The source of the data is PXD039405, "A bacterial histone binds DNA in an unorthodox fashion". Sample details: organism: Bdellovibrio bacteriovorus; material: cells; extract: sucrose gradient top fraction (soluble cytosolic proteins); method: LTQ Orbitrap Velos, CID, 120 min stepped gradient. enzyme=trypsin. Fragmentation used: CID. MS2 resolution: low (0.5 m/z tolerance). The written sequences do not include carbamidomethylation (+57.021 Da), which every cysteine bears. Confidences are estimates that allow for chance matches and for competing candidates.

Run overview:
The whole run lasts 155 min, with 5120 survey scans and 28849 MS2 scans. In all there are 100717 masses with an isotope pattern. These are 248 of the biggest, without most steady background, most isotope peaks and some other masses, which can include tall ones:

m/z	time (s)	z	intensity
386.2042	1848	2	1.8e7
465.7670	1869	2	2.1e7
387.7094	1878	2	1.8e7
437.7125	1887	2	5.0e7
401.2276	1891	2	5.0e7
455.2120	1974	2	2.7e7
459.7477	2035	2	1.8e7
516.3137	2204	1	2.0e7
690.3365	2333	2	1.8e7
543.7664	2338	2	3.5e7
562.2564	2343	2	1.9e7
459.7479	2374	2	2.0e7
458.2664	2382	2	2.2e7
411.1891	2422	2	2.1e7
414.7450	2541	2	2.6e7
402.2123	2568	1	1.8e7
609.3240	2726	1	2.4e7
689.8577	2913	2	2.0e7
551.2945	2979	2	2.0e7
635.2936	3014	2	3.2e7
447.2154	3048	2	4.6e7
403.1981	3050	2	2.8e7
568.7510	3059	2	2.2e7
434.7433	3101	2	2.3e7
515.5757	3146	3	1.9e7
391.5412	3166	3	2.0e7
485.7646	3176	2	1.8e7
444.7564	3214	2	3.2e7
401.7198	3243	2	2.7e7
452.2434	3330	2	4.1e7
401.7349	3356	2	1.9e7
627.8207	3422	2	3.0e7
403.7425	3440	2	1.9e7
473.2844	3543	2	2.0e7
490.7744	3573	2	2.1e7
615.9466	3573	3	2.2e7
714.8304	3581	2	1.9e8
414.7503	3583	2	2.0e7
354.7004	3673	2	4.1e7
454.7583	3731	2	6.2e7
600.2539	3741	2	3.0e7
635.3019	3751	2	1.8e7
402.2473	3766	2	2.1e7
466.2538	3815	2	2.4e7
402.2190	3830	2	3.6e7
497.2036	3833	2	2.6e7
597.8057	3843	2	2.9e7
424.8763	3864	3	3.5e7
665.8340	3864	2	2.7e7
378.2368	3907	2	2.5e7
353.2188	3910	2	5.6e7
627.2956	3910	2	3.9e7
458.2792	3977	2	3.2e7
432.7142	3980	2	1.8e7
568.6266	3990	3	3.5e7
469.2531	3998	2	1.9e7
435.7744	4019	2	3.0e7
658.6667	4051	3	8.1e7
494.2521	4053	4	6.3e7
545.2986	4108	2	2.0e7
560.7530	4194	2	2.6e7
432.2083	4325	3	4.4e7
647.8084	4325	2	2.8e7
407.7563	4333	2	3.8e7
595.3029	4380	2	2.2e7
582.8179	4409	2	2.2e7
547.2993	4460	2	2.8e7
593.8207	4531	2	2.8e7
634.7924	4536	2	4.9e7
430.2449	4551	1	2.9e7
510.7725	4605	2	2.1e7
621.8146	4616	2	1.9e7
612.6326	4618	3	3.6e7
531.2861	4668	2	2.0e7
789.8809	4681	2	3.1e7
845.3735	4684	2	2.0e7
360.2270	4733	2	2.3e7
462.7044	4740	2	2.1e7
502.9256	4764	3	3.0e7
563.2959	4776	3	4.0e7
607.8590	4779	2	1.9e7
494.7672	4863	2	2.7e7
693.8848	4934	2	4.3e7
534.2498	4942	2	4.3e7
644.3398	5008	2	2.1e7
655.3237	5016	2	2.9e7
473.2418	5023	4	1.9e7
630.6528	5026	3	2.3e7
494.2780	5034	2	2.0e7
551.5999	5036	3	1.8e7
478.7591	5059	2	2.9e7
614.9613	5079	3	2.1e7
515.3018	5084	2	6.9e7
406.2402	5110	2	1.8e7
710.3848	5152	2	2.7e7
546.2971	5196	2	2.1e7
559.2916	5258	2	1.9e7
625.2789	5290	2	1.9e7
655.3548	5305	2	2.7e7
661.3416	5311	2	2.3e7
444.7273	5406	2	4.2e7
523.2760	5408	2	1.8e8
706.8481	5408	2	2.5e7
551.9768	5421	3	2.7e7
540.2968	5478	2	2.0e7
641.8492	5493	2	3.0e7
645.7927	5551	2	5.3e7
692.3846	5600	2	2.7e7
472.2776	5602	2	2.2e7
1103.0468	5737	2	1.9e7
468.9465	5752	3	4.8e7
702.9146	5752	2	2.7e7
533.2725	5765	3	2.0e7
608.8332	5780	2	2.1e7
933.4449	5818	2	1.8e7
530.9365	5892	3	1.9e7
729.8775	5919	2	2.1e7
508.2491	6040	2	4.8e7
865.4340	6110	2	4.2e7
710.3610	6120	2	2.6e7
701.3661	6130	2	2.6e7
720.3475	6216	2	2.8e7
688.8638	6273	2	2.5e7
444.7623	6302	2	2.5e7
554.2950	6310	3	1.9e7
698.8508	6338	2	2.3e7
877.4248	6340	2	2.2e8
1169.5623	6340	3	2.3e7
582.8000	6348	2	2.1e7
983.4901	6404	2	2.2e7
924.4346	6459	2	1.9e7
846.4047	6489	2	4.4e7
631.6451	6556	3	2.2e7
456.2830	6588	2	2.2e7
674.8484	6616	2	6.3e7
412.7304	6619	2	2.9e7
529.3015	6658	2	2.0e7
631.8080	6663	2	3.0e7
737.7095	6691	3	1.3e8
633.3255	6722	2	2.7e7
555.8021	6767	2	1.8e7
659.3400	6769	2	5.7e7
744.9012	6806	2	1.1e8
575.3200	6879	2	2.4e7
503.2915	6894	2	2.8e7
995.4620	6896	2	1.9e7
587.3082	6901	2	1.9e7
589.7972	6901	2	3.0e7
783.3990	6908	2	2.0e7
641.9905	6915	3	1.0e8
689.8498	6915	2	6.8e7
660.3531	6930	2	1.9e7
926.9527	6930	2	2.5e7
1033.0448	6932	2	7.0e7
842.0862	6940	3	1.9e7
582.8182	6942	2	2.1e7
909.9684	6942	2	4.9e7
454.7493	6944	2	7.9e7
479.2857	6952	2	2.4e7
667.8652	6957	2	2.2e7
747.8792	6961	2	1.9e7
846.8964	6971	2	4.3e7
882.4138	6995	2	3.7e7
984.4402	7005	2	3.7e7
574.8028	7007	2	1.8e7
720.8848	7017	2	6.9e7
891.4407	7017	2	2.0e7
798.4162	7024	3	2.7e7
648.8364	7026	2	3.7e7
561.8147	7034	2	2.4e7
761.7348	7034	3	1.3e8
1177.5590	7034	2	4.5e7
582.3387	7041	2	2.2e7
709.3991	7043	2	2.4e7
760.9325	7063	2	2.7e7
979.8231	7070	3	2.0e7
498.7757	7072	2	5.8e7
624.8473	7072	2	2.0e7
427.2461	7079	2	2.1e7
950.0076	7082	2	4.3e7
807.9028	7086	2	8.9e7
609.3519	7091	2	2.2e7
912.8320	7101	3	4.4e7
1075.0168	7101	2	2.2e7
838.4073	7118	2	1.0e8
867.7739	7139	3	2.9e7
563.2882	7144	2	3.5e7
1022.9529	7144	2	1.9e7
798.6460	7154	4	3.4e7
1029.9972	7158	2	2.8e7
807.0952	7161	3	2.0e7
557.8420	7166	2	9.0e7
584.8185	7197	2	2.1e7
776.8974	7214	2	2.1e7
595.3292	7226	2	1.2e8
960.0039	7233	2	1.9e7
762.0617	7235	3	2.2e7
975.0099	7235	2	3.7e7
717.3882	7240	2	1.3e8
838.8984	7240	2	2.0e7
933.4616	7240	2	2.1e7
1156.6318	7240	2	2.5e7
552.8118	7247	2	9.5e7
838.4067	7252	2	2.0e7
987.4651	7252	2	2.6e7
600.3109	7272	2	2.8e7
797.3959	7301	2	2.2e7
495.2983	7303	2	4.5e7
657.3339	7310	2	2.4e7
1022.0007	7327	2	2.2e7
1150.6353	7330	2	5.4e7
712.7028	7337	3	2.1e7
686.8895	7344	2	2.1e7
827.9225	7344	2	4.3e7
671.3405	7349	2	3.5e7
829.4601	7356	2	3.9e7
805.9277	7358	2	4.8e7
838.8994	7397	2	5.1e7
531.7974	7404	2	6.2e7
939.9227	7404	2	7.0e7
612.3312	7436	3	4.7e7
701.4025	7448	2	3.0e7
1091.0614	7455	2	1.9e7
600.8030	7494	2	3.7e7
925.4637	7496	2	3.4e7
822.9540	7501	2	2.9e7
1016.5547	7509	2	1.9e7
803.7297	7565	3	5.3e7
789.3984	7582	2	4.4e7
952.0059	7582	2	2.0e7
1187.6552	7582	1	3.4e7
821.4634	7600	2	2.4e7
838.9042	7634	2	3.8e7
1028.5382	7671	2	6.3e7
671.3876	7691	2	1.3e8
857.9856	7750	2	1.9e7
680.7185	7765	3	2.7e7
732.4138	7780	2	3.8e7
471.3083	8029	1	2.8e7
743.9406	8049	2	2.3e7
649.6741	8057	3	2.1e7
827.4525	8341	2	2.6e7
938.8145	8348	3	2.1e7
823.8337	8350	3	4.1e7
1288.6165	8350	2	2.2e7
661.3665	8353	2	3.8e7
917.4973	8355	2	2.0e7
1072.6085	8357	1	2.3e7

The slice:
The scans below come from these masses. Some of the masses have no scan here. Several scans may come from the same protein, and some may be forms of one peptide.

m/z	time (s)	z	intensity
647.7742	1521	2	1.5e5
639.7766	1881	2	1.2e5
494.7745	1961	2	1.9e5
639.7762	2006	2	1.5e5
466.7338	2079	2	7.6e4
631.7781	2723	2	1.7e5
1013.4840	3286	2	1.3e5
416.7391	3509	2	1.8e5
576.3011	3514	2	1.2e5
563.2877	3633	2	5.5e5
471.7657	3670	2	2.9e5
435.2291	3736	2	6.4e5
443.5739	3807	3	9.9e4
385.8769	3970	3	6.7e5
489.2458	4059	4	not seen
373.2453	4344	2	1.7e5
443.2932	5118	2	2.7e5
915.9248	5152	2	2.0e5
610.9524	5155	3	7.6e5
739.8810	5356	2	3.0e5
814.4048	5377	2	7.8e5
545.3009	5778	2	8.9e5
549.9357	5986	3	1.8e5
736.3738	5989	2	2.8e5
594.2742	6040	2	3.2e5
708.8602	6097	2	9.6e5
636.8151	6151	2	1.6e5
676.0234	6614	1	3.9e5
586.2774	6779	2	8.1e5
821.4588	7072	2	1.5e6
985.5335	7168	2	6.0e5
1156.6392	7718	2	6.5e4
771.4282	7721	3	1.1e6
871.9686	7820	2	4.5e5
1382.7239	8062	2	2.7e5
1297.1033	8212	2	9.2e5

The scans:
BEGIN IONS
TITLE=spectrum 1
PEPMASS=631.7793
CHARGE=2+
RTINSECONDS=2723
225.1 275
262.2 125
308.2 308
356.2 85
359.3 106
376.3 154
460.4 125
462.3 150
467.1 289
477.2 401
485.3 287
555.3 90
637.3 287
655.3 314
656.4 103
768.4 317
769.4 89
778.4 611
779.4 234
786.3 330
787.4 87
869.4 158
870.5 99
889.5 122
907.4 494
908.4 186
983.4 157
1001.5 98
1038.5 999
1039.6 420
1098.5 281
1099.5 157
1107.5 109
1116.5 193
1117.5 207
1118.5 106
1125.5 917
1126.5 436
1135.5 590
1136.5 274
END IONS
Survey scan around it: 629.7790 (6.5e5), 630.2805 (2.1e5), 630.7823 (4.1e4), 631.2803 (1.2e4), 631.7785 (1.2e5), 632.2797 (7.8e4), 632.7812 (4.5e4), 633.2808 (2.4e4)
Plausible peptides:
1. HSMEGIMTNDK [0.99]
Fragment ions:
262.2: y2
376.3: y3
477.2: y4
778.4: y7
907.4: y8
1038.5: y9
1125.5: y10
225.1: b2
356.2: b3
485.3: b4
655.3: b6
786.3: b7
1001.5: b9
1116.5: b10
359.3: y3-NH3
889.5: y8-H2O
1107.5: y10-H2O
467.1: b4-H2O
637.3: b6-H2O
768.4: b7-H2O
869.4: b8-H2O
983.4: b9-H2O
1098.5: b10-H2O
656.4: b6 isotope
769.4: b7-H2O isotope
779.4: y7 isotope
787.4: b7 isotope
870.5: b8-H2O isotope
908.4: y8 isotope
1039.6: y9 isotope
1099.5: b10-H2O isotope
1126.5: y10 isotope

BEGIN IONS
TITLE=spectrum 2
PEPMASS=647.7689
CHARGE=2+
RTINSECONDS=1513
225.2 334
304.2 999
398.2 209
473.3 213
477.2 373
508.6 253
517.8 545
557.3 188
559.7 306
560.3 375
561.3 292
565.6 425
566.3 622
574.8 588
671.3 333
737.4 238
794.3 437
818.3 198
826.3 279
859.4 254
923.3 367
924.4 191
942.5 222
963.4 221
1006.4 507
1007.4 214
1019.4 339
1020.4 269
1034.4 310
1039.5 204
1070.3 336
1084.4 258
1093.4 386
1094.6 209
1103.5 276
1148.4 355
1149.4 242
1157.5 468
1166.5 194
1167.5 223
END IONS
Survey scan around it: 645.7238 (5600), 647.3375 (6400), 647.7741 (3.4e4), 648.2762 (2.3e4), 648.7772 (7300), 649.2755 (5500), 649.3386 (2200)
Against scan 1, this peptide measures about 31.98 Da heavier. The peaks in common include scan 1's b2 and y4. Moved by the same mass: that scan's b7 to 818.3, b10 to 1148.4, y9 to 1070.3, y10 to 1157.5.
Plausible peptides:
1. HSM(+15.99)EGIM(+15.99)TNDK [0.90]
Fragment ions:
477.2: y4
737.4: y6
794.3: y7
923.3: y8
1070.3: y9
1157.5: y10
225.2: b2
671.3: b6
818.3: b7
1148.4: b10
574.8: b10++
473.3: a4
924.4: y8 isotope
1149.4: b10 isotope

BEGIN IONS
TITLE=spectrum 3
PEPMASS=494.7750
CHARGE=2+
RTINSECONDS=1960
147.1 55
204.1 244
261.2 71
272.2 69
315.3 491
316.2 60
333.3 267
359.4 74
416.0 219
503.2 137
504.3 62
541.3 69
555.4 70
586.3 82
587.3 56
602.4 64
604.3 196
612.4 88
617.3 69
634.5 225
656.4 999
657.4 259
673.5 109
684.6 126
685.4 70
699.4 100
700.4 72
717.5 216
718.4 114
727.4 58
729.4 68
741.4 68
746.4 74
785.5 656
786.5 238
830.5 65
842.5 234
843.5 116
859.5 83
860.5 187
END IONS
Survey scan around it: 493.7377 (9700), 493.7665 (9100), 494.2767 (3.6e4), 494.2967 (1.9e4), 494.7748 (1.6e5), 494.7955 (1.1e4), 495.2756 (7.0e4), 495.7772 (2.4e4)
Plausible peptides:
1. TGLIRDEGK [0.99]
Fragment ions:
147.1: y1
204.1: y2
333.3: y3
604.3: y5
717.5: y6
359.4: y6++
830.5: y7
416.0: y7++
272.2: b3
541.3: b5
656.4: b6
785.5: b7
842.5: b8
315.3: y3-H2O
586.3: y5-H2O
699.4: y6-H2O
657.4: b6 isotope
718.4: y6 isotope
786.5: b7 isotope
843.5: b8 isotope

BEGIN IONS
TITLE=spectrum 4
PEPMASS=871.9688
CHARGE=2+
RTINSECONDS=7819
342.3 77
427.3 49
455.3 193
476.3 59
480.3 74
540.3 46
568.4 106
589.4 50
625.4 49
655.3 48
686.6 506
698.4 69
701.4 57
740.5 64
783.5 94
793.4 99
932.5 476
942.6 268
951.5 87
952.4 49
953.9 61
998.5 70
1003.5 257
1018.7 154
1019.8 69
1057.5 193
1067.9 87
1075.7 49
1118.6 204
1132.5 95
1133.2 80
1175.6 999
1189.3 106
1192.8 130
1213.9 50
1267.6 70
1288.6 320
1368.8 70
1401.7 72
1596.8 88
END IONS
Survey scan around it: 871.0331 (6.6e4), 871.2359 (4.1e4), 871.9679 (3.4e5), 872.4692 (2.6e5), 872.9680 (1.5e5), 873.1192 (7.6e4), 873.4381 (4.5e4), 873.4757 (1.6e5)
Plausible peptides:
1. VIEIIGDAMDPLTDLK [0.99]
Fragment ions:
476.3: y4
589.4: y5
686.6: y6
932.5: y8
1003.5: y9
1118.6: y10
1175.6: y11
1288.6: y12
1401.7: y13
701.4: y13++
342.3: b3
455.3: b4
568.4: b5
625.4: b6
740.5: b7
942.6: b9
1057.5: b10
1267.6: b12
1368.8: b13
1596.8: b15
793.4: b8-H2O
427.3: a4
540.3: a5
783.5: y7-H2O or a8

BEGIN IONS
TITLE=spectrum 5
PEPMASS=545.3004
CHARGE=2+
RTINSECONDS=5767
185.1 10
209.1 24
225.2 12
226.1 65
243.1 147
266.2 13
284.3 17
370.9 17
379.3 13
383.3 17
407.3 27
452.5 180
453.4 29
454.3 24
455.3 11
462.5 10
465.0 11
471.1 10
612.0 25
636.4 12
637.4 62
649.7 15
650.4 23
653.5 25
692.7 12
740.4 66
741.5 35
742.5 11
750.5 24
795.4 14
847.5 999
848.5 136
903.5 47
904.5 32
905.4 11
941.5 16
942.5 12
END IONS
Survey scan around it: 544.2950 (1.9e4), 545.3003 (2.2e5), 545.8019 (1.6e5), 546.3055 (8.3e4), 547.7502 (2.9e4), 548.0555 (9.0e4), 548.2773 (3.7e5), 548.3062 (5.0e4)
Plausible peptides:
1. NQPITEFLK [0.99]
Fragment ions:
407.3: y3
637.4: y5
750.5: y6
847.5: y7
243.1: b2
226.1: b2-NH3
848.5: y7 isotope

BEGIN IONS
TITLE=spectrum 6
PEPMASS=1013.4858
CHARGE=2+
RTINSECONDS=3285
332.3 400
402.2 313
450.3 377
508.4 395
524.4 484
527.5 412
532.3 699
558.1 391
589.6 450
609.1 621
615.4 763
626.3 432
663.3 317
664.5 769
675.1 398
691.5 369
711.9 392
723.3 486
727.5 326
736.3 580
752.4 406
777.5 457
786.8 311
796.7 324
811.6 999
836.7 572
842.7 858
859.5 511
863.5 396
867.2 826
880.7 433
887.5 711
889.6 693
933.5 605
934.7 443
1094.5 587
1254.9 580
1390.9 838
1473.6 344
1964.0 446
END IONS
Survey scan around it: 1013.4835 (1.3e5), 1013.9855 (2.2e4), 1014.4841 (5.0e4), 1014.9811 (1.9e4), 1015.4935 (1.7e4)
Plausible peptides: no reliable match

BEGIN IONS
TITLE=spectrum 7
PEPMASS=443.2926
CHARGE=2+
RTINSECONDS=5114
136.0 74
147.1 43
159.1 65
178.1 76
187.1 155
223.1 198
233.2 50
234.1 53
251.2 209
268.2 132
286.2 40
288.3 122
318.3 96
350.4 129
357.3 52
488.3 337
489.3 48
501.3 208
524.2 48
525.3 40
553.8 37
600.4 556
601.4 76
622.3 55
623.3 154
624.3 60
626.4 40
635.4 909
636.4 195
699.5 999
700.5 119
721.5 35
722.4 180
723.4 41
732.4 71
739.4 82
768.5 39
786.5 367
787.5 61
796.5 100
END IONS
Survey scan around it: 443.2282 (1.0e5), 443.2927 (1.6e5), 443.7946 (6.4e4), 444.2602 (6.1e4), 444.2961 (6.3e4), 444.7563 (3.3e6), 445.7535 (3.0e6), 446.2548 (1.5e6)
Plausible peptides:
1. VSVVQIIK [0.99]
Fragment ions:
147.1: y1
501.3: y4
251.2: y4++
600.4: y5
699.5: y6
350.4: y6++
786.5: y7
187.1: b2
286.2: b3
626.4: b6
739.4: b7
768.5: y7-H2O
268.2: b3-H2O
721.5: b7-H2O
722.4: b7-NH3
159.1: a2
357.3: a4
601.4: y5 isotope
700.5: y6 isotope
723.4: b7-NH3 isotope
787.5: y7 isotope

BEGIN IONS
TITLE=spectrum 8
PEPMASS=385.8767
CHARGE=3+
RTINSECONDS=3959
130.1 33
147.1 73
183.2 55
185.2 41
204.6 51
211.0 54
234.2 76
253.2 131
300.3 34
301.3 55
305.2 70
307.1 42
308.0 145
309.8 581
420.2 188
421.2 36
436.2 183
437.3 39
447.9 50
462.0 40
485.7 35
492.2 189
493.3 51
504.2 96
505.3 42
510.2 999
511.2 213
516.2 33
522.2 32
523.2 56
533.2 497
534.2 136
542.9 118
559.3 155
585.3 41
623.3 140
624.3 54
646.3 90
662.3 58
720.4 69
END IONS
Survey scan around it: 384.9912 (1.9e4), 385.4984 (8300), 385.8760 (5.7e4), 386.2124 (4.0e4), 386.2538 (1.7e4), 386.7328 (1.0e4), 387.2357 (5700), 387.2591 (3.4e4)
Plausible peptides:
1. ANHIPLEFSK [0.99]
Fragment ions:
147.1: y1
234.2: y2
510.2: y4
623.3: y5
720.4: y6
485.7: y8++
542.9: y9++
436.2: b4
533.2: b5
646.3: b6
130.1: y1-NH3
492.2: y4-H2O
305.2: b3-H2O
516.2: b5-NH3
437.3: b4 isotope
511.2: y4 isotope
534.2: b5 isotope
624.3: y5 isotope

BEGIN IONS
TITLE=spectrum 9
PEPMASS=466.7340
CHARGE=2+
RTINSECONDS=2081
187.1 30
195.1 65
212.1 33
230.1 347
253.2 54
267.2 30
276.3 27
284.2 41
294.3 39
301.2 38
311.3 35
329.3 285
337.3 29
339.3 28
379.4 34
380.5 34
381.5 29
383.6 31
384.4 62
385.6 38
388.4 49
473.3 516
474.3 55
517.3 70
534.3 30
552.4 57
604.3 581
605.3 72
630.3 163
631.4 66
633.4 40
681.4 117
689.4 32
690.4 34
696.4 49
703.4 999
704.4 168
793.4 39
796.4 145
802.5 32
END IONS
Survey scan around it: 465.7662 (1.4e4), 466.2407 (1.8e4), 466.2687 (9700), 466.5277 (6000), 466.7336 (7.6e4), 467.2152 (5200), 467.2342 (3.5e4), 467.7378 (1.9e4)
Plausible peptides:
1. TQVMPNSR [0.65]
Fragment ions:
473.3: y4
604.3: y5
703.4: y6
230.1: b2
329.3: b3
212.1: b2-H2O
311.3: b3-H2O
301.2: a3
474.3: y4 isotope
605.3: y5 isotope
704.4: y6 isotope

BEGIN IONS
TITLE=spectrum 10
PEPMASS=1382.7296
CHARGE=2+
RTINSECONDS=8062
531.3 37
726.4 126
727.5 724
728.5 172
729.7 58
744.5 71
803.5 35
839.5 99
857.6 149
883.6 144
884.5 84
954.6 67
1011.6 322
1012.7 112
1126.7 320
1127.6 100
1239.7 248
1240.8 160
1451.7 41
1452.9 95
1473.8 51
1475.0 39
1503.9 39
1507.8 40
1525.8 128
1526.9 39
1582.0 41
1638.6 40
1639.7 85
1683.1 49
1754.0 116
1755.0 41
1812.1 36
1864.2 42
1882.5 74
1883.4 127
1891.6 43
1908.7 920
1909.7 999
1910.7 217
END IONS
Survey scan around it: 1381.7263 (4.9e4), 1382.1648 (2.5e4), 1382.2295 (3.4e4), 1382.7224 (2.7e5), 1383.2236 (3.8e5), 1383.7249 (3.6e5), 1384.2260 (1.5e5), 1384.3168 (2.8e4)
Plausible peptides:
1. EGSLDLEIPETELVIDGAGVPVDIQR [0.90]
Fragment ions:
531.3: y4
727.5: y6
883.6: y8
1011.6: y10
1126.7: y11
1239.7: y12
744.5: b7
857.6: b8
1525.8: b14
1754.0: b16
726.4: b7-H2O
839.5: b8-H2O
1507.8: b14-H2O
1864.2: b18-H2O
728.5: y6 isotope
884.5: y8 isotope
1012.7: y10 isotope
1127.6: y11 isotope
1240.8: y12 isotope
1526.9: b14 isotope
1755.0: b16 isotope

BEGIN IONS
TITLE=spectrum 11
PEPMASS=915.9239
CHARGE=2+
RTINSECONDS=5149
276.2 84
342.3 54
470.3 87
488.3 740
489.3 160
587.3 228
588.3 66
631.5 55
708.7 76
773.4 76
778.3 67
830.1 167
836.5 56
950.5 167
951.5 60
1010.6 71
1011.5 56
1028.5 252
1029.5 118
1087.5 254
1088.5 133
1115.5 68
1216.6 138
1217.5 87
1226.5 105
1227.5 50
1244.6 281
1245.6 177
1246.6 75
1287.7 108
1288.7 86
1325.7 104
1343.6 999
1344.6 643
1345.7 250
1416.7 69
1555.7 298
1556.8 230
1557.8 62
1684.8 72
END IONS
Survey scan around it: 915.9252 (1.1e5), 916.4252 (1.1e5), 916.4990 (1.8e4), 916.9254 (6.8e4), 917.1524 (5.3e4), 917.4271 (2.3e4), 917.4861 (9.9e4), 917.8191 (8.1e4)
Plausible peptides:
1. ATLEEAEHFSEVPDEK [0.99]
Fragment ions:
276.2: y2
488.3: y4
587.3: y5
950.5: y8
1087.5: y9
1216.6: y10
1287.7: y11
1416.7: y12
708.7: y12++
773.4: y13++
830.1: y14++
1028.5: b9
1115.5: b10
1244.6: b11
1343.6: b12
1555.7: b14
778.3: b14++
1684.8: b15
470.3: y4-H2O
1010.6: b9-H2O
1226.5: b11-H2O
1325.7: b12-H2O
489.3: y4 isotope
588.3: y5 isotope
951.5: y8 isotope
1011.5: b9-H2O isotope
1029.5: b9 isotope
1088.5: y9 isotope
1217.5: y10 isotope
1227.5: b11-H2O isotope
1245.6: b11 isotope
1288.7: y11 isotope
1344.6: b12 isotope
1556.8: b14 isotope

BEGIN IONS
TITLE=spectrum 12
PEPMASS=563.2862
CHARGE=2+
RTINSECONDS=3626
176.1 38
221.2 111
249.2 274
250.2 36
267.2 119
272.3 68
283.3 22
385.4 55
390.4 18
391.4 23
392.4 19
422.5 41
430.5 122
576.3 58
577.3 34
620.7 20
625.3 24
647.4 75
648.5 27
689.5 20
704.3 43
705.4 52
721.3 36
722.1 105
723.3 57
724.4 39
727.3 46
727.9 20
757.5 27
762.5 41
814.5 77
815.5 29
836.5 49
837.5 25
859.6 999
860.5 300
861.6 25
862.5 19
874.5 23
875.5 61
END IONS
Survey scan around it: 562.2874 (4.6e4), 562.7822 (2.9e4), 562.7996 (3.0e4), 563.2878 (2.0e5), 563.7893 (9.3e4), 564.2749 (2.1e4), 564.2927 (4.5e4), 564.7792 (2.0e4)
Plausible peptides:
1. EHPDVYIPR [0.99]
Fragment ions:
272.3: y2
385.4: y3
647.4: y5
762.5: y6
859.6: y7
430.5: y7++
267.2: b2
249.2: b2-H2O
836.5: b7-H2O
648.5: y5 isotope
837.5: b7-H2O isotope
860.5: y7 isotope

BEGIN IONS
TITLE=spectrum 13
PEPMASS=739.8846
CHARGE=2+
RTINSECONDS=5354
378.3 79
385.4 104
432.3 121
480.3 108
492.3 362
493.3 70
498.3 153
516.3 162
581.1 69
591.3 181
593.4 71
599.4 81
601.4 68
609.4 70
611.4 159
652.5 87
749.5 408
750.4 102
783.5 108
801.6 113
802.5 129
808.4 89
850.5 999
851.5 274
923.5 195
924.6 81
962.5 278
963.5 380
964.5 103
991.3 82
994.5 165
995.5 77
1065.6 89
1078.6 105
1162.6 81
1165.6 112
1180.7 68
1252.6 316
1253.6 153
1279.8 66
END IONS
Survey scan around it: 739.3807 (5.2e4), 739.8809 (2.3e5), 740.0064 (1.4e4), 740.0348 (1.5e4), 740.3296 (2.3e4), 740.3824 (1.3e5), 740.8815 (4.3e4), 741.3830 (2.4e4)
Plausible peptides: unknown

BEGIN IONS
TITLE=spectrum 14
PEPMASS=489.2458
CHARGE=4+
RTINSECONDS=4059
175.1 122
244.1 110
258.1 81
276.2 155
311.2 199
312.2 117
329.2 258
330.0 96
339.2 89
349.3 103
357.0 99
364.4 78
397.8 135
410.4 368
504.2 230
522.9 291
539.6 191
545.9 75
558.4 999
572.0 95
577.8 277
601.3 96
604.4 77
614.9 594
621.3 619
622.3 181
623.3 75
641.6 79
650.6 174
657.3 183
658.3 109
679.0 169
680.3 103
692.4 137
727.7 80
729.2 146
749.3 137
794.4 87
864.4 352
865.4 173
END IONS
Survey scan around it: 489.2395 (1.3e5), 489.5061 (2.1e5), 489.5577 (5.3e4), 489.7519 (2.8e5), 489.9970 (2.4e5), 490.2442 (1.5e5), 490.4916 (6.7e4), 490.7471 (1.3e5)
Plausible peptides: unknown

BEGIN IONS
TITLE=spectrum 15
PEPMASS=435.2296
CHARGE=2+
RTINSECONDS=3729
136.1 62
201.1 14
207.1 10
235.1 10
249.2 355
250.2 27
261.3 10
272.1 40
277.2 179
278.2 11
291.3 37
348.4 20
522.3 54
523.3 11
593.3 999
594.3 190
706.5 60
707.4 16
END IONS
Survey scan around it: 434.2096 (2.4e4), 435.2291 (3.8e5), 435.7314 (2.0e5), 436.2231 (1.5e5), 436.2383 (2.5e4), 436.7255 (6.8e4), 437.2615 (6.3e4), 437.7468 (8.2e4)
Plausible peptides:
1. YLANFGGK [0.99]
Fragment ions:
522.3: y5
593.3: y6
277.2: b2
249.2: a2
523.3: y5 isotope
594.3: y6 isotope

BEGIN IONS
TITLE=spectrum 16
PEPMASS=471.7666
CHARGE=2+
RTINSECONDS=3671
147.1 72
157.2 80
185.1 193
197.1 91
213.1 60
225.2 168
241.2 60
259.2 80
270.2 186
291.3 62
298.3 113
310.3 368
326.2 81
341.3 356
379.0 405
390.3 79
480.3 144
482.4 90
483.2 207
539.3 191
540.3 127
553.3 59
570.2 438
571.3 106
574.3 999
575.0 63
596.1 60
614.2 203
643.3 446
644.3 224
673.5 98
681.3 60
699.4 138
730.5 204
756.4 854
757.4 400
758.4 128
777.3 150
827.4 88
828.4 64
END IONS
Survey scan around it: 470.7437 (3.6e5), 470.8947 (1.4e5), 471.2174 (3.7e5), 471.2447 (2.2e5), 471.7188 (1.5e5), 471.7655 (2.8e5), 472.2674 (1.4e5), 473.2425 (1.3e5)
Plausible peptides:
1. DPGVIAVGSK [0.99]
Fragment ions:
147.1: y1
291.3: y3
390.3: y4
574.3: y6
673.5: y7
730.5: y8
827.4: y9
213.1: b2
270.2: b3
482.4: b5
553.3: b6
185.1: a2
341.3: a4
681.3: a8

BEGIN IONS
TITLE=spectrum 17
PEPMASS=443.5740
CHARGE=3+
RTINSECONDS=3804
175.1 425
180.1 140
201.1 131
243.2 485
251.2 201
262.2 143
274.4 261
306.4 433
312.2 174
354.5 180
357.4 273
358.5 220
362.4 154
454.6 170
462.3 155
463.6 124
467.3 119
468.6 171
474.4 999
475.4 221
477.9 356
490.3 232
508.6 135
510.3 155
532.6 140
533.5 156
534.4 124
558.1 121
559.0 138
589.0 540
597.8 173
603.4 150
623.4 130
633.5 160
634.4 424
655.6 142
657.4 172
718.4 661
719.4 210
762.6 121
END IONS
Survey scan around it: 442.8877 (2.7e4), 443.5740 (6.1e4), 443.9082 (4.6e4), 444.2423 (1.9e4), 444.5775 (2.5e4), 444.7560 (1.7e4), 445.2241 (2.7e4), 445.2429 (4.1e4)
Plausible peptides:
1. FRGELDHVLSR [0.99]
Fragment ions:
175.1: y1
262.2: y2
474.4: y4
306.4: y5++
243.2: y6+++
490.3: b4
603.4: b5
718.4: b6
477.9: b8++
475.4: y4 isotope
719.4: b6 isotope

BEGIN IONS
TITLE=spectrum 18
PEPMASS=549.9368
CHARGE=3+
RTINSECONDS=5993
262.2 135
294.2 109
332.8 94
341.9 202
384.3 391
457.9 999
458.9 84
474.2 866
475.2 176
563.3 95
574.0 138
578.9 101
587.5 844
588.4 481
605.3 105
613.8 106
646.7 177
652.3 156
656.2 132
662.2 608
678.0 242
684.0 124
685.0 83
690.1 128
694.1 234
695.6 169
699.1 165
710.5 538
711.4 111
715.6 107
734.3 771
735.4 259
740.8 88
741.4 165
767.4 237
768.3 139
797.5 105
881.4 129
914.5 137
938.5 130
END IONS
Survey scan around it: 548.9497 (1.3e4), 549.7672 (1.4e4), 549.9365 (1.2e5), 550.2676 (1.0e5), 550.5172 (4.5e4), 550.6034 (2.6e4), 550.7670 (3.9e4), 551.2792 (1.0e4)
Plausible peptides:
1. RHPDGFGFFIPDDK [0.99]
Fragment ions:
262.2: y2
474.2: y4
734.3: y6
881.4: y7
938.5: y8
678.0: y12++
294.2: b2
563.3: b5
710.5: b6
767.4: b7
384.3: b7++
914.5: b8
457.9: b8++
694.1: b12++
578.9: b10-H2O++
587.5: y5 or b10++
475.2: y4 isotope
711.4: b6 isotope
735.4: y6 isotope
768.3: b7 isotope

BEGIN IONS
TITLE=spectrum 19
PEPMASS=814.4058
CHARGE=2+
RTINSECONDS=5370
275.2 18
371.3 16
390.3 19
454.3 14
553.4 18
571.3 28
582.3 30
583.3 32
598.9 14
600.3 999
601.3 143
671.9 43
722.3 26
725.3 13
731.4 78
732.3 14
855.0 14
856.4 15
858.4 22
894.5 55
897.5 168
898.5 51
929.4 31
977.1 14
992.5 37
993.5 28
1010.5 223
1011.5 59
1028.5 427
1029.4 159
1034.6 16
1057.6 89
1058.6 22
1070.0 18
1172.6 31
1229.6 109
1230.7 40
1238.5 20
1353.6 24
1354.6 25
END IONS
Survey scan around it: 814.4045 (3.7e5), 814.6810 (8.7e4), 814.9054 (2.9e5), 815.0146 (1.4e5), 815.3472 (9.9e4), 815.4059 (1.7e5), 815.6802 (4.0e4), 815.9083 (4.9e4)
Plausible peptides:
1. VADIGDCPTVPIDQK [0.99]
Fragment ions:
275.2: y2
390.3: y3
600.3: y5
897.5: y8
1057.6: y9
1172.6: y10
1229.6: y11
671.9: y12++
571.3: b6
731.4: b7
929.4: b9
1028.5: b10
1353.6: b13
582.3: y5-H2O
583.3: y5-NH3
1010.5: b10-H2O
601.3: y5 isotope
732.3: b7 isotope
898.5: y8 isotope
1029.4: b10 isotope
1058.6: y9 isotope
1230.7: y11 isotope
1354.6: b13 isotope

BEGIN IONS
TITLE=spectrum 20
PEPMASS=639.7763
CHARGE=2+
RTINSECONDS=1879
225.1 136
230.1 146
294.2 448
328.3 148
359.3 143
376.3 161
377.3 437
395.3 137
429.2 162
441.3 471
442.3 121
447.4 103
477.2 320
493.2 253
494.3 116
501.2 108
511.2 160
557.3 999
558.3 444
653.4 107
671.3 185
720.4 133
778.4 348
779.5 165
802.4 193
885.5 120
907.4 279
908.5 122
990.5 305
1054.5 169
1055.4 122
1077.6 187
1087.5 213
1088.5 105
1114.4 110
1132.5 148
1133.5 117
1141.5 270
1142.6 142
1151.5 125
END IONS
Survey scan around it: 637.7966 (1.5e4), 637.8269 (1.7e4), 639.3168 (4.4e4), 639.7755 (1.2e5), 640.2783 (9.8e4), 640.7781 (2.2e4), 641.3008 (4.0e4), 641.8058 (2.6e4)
Compared with scan 2, this peptide measures about 15.99 Da lighter. Shared peaks include that scan's b2, b6 and y4. Shifted by that mass: scan 2's b7 to 802.4, b10 to 1132.5, y7 to 778.4, y8 to 907.4, y9 to 1054.5.
Plausible peptides:
1. HSM(+15.99)EGIMTNDK [0.99]
Fragment ions:
376.3: y3
477.2: y4
778.4: y7
907.4: y8
1054.5: y9
1141.5: y10
225.1: b2
501.2: b4
671.3: b6
802.4: b7
1132.5: b10
653.4: b6-H2O
885.5: b8-H2O
1114.4: b10-H2O
779.5: y7 isotope
908.5: y8 isotope
1055.4: y9 isotope
1133.5: b10 isotope
1142.6: y10 isotope

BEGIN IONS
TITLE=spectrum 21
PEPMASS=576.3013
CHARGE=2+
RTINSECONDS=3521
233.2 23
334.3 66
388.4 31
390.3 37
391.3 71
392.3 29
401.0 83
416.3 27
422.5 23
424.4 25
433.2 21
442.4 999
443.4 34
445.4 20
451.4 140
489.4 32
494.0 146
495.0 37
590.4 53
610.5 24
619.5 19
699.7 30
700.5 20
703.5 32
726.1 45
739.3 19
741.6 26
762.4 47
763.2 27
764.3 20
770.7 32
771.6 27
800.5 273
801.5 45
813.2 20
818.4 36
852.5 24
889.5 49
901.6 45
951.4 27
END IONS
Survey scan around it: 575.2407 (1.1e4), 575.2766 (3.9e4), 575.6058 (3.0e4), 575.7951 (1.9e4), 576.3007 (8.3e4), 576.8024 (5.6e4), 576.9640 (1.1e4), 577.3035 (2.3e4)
Plausible peptides:
1. YSTPITTPSGK [0.99]
Fragment ions:
388.4: y4
489.4: y5
590.4: y6
703.5: y7
800.5: y8
401.0: y8++
901.6: y9
451.4: y9++
442.4: y9-H2O++
233.2: b2-H2O
334.3: b3-H2O
801.5: y8 isotope

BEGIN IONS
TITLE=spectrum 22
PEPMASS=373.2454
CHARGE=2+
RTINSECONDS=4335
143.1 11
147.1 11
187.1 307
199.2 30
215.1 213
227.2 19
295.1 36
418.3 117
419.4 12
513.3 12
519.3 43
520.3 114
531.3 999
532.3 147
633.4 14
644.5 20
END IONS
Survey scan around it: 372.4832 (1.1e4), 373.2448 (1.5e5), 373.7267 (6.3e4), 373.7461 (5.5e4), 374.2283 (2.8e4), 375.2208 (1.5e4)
Plausible peptides:
1. TLLGTLK [0.98]
Fragment ions:
147.1: y1
418.3: y4
531.3: y5
215.1: b2
513.3: y5-H2O
187.1: a2
419.4: y4 isotope
532.3: y5 isotope

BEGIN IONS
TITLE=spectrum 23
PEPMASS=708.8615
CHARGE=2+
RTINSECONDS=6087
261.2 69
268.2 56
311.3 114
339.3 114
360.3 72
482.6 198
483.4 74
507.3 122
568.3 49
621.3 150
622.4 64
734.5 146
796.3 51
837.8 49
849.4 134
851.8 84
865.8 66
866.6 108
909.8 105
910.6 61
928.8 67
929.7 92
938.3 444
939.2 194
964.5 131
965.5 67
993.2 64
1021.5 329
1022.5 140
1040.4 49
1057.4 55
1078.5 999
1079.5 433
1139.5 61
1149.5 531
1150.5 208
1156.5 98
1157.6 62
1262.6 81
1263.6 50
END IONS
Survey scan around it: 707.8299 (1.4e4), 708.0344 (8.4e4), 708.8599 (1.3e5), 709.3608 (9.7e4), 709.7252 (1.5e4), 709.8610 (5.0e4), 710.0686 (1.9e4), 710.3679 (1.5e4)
Plausible peptides:
1. GPLAGGDDLNFVNK [0.99]
Fragment ions:
261.2: y2
360.3: y3
507.3: y4
621.3: y5
734.5: y6
849.4: y7
964.5: y8
482.6: y8++
1021.5: y9
1078.5: y10
1149.5: y11
1262.6: y12
268.2: b3
339.3: b4
568.3: b7
796.3: b9
1057.4: b11
1156.5: b12
1040.4: b11-NH3
1139.5: b12-NH3
311.3: a4
622.4: y5 isotope
965.5: y8 isotope
1022.5: y9 isotope
1079.5: y10 isotope
1150.5: y11 isotope
1157.6: b12 isotope
1263.6: y12 isotope

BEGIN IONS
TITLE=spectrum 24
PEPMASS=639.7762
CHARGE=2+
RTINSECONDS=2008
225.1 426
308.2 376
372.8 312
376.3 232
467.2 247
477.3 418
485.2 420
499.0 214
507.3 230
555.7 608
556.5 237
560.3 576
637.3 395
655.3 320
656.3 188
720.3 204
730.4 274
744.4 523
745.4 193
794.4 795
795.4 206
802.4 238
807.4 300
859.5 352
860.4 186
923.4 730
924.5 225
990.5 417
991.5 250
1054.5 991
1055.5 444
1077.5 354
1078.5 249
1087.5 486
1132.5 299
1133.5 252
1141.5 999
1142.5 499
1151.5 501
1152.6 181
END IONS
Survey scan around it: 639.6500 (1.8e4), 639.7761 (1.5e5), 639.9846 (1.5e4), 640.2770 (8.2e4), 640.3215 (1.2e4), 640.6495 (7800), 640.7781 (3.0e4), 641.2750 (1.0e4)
The same precursor as scan 20, but 2 min later. A modification may sit on another residue here, which would move the fragments between the two sites. Shared peaks include that scan's b2, b7, b10, y3, y4, y9 and y10.
Plausible peptides:
1. HSMEGIM(+15.99)TNDK [0.99]
Fragment ions:
376.3: y3
477.3: y4
794.4: y7
923.4: y8
1054.5: y9
1141.5: y10
225.1: b2
485.2: b4
655.3: b6
802.4: b7
1132.5: b10
720.3: y6-NH3
467.2: b4-H2O
637.3: b6-H2O
795.4: y7 isotope
924.5: y8 isotope
1055.5: y9 isotope
1133.5: b10 isotope
1142.5: y10 isotope

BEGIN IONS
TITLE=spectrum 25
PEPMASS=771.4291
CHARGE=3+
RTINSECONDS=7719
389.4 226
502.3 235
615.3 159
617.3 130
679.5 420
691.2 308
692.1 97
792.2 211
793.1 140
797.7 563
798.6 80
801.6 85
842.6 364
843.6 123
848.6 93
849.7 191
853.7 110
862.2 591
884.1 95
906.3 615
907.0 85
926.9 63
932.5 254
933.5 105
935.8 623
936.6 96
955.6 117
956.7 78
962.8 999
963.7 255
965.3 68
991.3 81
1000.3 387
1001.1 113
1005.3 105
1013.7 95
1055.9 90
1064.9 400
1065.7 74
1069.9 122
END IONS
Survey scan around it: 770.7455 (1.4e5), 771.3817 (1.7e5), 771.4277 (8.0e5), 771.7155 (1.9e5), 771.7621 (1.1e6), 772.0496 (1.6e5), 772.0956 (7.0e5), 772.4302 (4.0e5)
Plausible peptides:
1. ALEEFEGRPEAQILNILTLR [0.99]
Fragment ions:
389.4: y3
502.3: y4
842.6: y7
955.6: y8
691.2: y12++
797.7: y14++
862.2: y15++
935.8: y16++
1000.3: y17++
1064.9: y18++
932.5: b8
679.5: b12++
849.7: b15++
906.3: b16++
962.8: b17++
1069.9: b19++
615.3: y5 or b11++
843.6: y7 isotope
933.5: b8 isotope
956.7: y8 isotope

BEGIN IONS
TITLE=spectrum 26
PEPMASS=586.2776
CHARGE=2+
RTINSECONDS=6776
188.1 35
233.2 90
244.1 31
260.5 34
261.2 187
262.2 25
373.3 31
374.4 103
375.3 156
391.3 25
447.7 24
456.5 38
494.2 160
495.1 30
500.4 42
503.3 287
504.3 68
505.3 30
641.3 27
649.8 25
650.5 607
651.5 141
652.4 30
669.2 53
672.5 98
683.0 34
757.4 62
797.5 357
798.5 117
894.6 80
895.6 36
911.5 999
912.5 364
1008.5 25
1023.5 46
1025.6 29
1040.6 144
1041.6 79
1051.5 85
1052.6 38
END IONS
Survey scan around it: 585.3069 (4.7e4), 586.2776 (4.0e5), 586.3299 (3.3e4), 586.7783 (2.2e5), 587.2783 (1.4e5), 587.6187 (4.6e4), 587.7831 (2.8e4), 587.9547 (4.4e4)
Plausible peptides:
1. MENFFENLK [0.99]
Fragment ions:
374.4: y3
503.3: y4
650.5: y5
797.5: y6
911.5: y7
456.5: y7++
1040.6: y8
261.2: b2
375.3: b3
669.2: b5
798.5: b6
1025.6: b8
894.6: y7-NH3
1023.5: y8-NH3
244.1: b2-NH3
1008.5: b8-NH3
233.2: a2
641.3: a5
651.5: y5 isotope
895.6: y7-NH3 isotope
1041.6: y8 isotope

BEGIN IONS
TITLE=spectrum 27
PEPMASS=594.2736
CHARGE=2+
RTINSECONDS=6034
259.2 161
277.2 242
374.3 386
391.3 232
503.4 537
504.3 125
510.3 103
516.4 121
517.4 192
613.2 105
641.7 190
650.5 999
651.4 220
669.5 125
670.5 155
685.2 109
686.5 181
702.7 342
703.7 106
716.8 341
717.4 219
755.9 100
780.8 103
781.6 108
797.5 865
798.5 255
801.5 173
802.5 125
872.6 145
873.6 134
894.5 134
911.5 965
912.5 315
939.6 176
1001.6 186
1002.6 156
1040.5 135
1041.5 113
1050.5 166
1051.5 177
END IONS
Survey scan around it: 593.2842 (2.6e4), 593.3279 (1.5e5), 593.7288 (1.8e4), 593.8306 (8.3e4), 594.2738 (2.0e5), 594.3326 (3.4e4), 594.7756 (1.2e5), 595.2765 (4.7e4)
Compared with scan 26, the neutral mass is about 15.99 Da heavier. Recurring here: scan 26's y3, y4, y5, y6, y7 and y8. Moved by the same mass: scan 26's b2 to 277.2, b3 to 391.3, b5 to 685.2.
Plausible peptides:
1. M(+15.99)ENFFENLK [0.99]
Fragment ions:
374.3: y3
503.4: y4
650.5: y5
797.5: y6
911.5: y7
1040.5: y8
277.2: b2
391.3: b3
685.2: b5
894.5: y7-NH3
259.2: b2-H2O
510.3: a4
504.3: y4 isotope
651.4: y5 isotope
798.5: y6 isotope
912.5: y7 isotope

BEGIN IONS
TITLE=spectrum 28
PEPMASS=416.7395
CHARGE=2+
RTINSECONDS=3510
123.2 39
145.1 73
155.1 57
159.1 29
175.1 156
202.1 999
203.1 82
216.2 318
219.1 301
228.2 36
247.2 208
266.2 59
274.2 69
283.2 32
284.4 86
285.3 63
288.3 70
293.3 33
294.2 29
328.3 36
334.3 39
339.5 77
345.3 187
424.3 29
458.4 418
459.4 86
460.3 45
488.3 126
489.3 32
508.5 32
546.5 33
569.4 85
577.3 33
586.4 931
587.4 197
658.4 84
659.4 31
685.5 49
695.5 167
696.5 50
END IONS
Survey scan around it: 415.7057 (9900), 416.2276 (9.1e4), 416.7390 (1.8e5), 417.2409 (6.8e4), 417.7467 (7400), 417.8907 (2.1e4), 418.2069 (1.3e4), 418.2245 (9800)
Plausible peptides:
1. M(+15.99)VQIGIR [0.99]
Fragment ions:
175.1: y1
288.3: y2
345.3: y3
458.4: y4
586.4: y5
685.5: y6
247.2: b2
488.3: b4
658.4: b6
328.3: y3-NH3
569.4: y5-NH3
219.1: a2
459.4: y4 isotope
489.3: b4 isotope
587.4: y5 isotope
659.4: b6 isotope

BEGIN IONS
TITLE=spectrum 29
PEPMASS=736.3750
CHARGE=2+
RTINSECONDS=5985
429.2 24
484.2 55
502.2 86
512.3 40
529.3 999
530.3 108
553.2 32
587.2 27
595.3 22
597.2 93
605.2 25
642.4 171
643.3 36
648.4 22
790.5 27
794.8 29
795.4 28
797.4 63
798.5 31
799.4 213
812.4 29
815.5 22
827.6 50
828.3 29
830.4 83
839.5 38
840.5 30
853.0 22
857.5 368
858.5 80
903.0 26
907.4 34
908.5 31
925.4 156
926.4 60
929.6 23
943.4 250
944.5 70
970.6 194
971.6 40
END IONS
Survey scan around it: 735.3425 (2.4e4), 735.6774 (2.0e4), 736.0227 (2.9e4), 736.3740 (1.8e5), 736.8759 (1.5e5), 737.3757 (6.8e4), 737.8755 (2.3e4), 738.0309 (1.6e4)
Plausible peptides:
1. ADDSLIQSLPQER [0.90]
Fragment ions:
529.3: y4
642.4: y5
857.5: y7
429.2: y7++
970.6: y8
502.2: b5
830.4: b8
943.4: b9
512.3: y4-NH3
839.5: y7-H2O
484.2: b5-H2O
597.2: b6-H2O
812.4: b8-H2O
925.4: b9-H2O
530.3: y4 isotope
858.5: y7 isotope
944.5: b9 isotope
971.6: y8 isotope

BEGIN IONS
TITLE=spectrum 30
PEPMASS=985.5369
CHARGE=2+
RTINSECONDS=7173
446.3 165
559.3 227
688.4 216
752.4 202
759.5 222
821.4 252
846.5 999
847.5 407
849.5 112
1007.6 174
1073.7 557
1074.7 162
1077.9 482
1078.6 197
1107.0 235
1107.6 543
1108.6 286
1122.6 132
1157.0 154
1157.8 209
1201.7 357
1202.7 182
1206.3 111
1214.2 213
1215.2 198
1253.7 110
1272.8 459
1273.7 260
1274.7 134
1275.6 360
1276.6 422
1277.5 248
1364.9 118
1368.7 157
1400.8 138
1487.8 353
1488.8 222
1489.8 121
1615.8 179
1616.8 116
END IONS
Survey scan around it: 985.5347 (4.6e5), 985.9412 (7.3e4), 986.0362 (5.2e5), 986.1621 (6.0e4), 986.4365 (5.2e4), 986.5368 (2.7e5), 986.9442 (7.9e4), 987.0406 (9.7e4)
Plausible peptides:
1. QLLQSQAQNISAELGELK [0.99]
Fragment ions:
446.3: y4
559.3: y5
688.4: y6
759.5: y7
846.5: y8
1073.7: y10
1201.7: y11
1272.8: y12
1400.8: y13
1487.8: y14
1615.8: y15
752.4: b7-NH3
1107.6: b10-NH3
847.5: y8 isotope
1074.7: y10 isotope
1108.6: b10-NH3 isotope
1202.7: y11 isotope
1273.7: y12 isotope
1488.8: y14 isotope
1616.8: y15 isotope

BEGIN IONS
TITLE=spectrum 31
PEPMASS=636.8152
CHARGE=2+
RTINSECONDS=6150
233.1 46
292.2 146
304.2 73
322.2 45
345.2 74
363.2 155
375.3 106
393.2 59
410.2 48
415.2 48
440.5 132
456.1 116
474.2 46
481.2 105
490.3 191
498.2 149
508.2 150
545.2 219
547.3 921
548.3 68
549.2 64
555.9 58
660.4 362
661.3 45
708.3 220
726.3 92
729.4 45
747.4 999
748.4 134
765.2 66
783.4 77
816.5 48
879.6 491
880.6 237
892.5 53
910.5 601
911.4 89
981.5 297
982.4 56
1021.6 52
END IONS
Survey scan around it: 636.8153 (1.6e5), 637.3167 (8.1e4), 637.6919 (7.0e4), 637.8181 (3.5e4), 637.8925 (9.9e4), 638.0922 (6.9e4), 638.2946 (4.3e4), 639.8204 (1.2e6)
Plausible peptides:
1. SGFAYSIGDSIR [0.99]
Fragment ions:
375.3: y3
490.3: y4
547.3: y5
660.4: y6
747.4: y7
910.5: y8
981.5: y9
292.2: b3
363.2: b4
726.3: b7
783.4: b8
729.4: y7-H2O
892.5: y8-H2O
555.9: y10-H2O++
345.2: b4-H2O
508.2: b5-H2O
708.3: b7-H2O
765.2: b8-H2O
498.2: a5
548.3: y5 isotope
661.3: y6 isotope
748.4: y7 isotope
911.4: y8 isotope
982.4: y9 isotope

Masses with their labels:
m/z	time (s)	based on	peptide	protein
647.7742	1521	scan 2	HSM(+15.99)EGIM(+15.99)TNDK	vacB
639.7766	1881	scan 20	HSM(+15.99)EGIMTNDK	vacB
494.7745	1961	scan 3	TGLIRDEGK	vacB
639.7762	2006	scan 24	HSMEGIM(+15.99)TNDK	vacB
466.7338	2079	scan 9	TQVMPNSR (uncertain)	vacB, if the peptide is right
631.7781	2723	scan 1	HSMEGIMTNDK	vacB
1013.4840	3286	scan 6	unassigned	-
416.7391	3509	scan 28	M(+15.99)VQIGIR	speB
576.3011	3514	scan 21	YSTPITTPSGK	Outer membrane protein beta-barrel domain-containing protein (Q6MRI0)
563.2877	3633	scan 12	EHPDVYIPR	vacB
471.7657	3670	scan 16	DPGVIAVGSK	Outer membrane protein beta-barrel domain-containing protein (Q6MRI0)
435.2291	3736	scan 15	YLANFGGK	vacB
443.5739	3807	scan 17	FRGELDHVLSR	vacB
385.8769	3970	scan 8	ANHIPLEFSK	vacB
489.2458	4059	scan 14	unassigned	-
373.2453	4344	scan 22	TLLGTLK	ABC-type transporter (Q6ML16)
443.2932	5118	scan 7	VSVVQIIK	Outer membrane protein beta-barrel domain-containing protein (Q6MRI0)
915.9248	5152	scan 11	ATLEEAEHFSEVPDEK	vacB
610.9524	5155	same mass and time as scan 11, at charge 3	ATLEEAEHFSEVPDEK	vacB
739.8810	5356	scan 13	unassigned	-
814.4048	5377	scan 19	VADIGDCPTVPIDQK	speB
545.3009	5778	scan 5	NQPITEFLK	speB
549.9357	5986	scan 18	RHPDGFGFFIPDDK	vacB
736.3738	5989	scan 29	ADDSLIQSLPQER	ABC-type transporter (Q6ML16)
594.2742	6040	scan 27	M(+15.99)ENFFENLK	speB
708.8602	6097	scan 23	GPLAGGDDLNFVNK	speB
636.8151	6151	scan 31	SGFAYSIGDSIR	vacB
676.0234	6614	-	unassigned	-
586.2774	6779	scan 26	MENFFENLK	speB
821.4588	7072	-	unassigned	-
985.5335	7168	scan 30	QLLQSQAQNISAELGELK	ABC-type transporter (Q6ML16)
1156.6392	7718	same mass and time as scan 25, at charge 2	ALEEFEGRPEAQILNILTLR	vacB
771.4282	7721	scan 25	ALEEFEGRPEAQILNILTLR	vacB
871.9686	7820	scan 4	VIEIIGDAMDPLTDLK	vacB
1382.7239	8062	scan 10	EGSLDLEIPETELVIDGAGVPVDIQR	vacB
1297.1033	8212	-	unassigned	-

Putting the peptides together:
- Scans 1, 2, 3, 4, 8, 10, 11, 12, 15, 17, 18, 20, 24, 25 and 31: 12 peptides of Ribonuclease R (vacB, Q6MQN7). These scans cover residues 13-46, 60-70, 86-94, 134-149, 154-179, 345-370, 421-428, 443-462 and 608-619 of its 858 residues. Scan 9 may belong here too.
- Scans 5, 19, 23, 26, 27 and 28: 5 peptides of Agmatinase (speB, Q6MHV0). These scans cover residues 77-100, 185-205 and 218-226 of its 315 residues.
- Scans 7, 16 and 21: 3 peptides of Outer membrane protein beta-barrel domain-containing protein (Bd0100, Q6MRI0). These scans cover residues 199-206, 246-255 and 264-274 of its 528 residues.
- Scans 22, 29 and 30: 3 peptides of ABC-type transporter (Bd2207, Q6ML16). These scans cover residues 60-77, 183-189 and 259-271 of its 466 residues.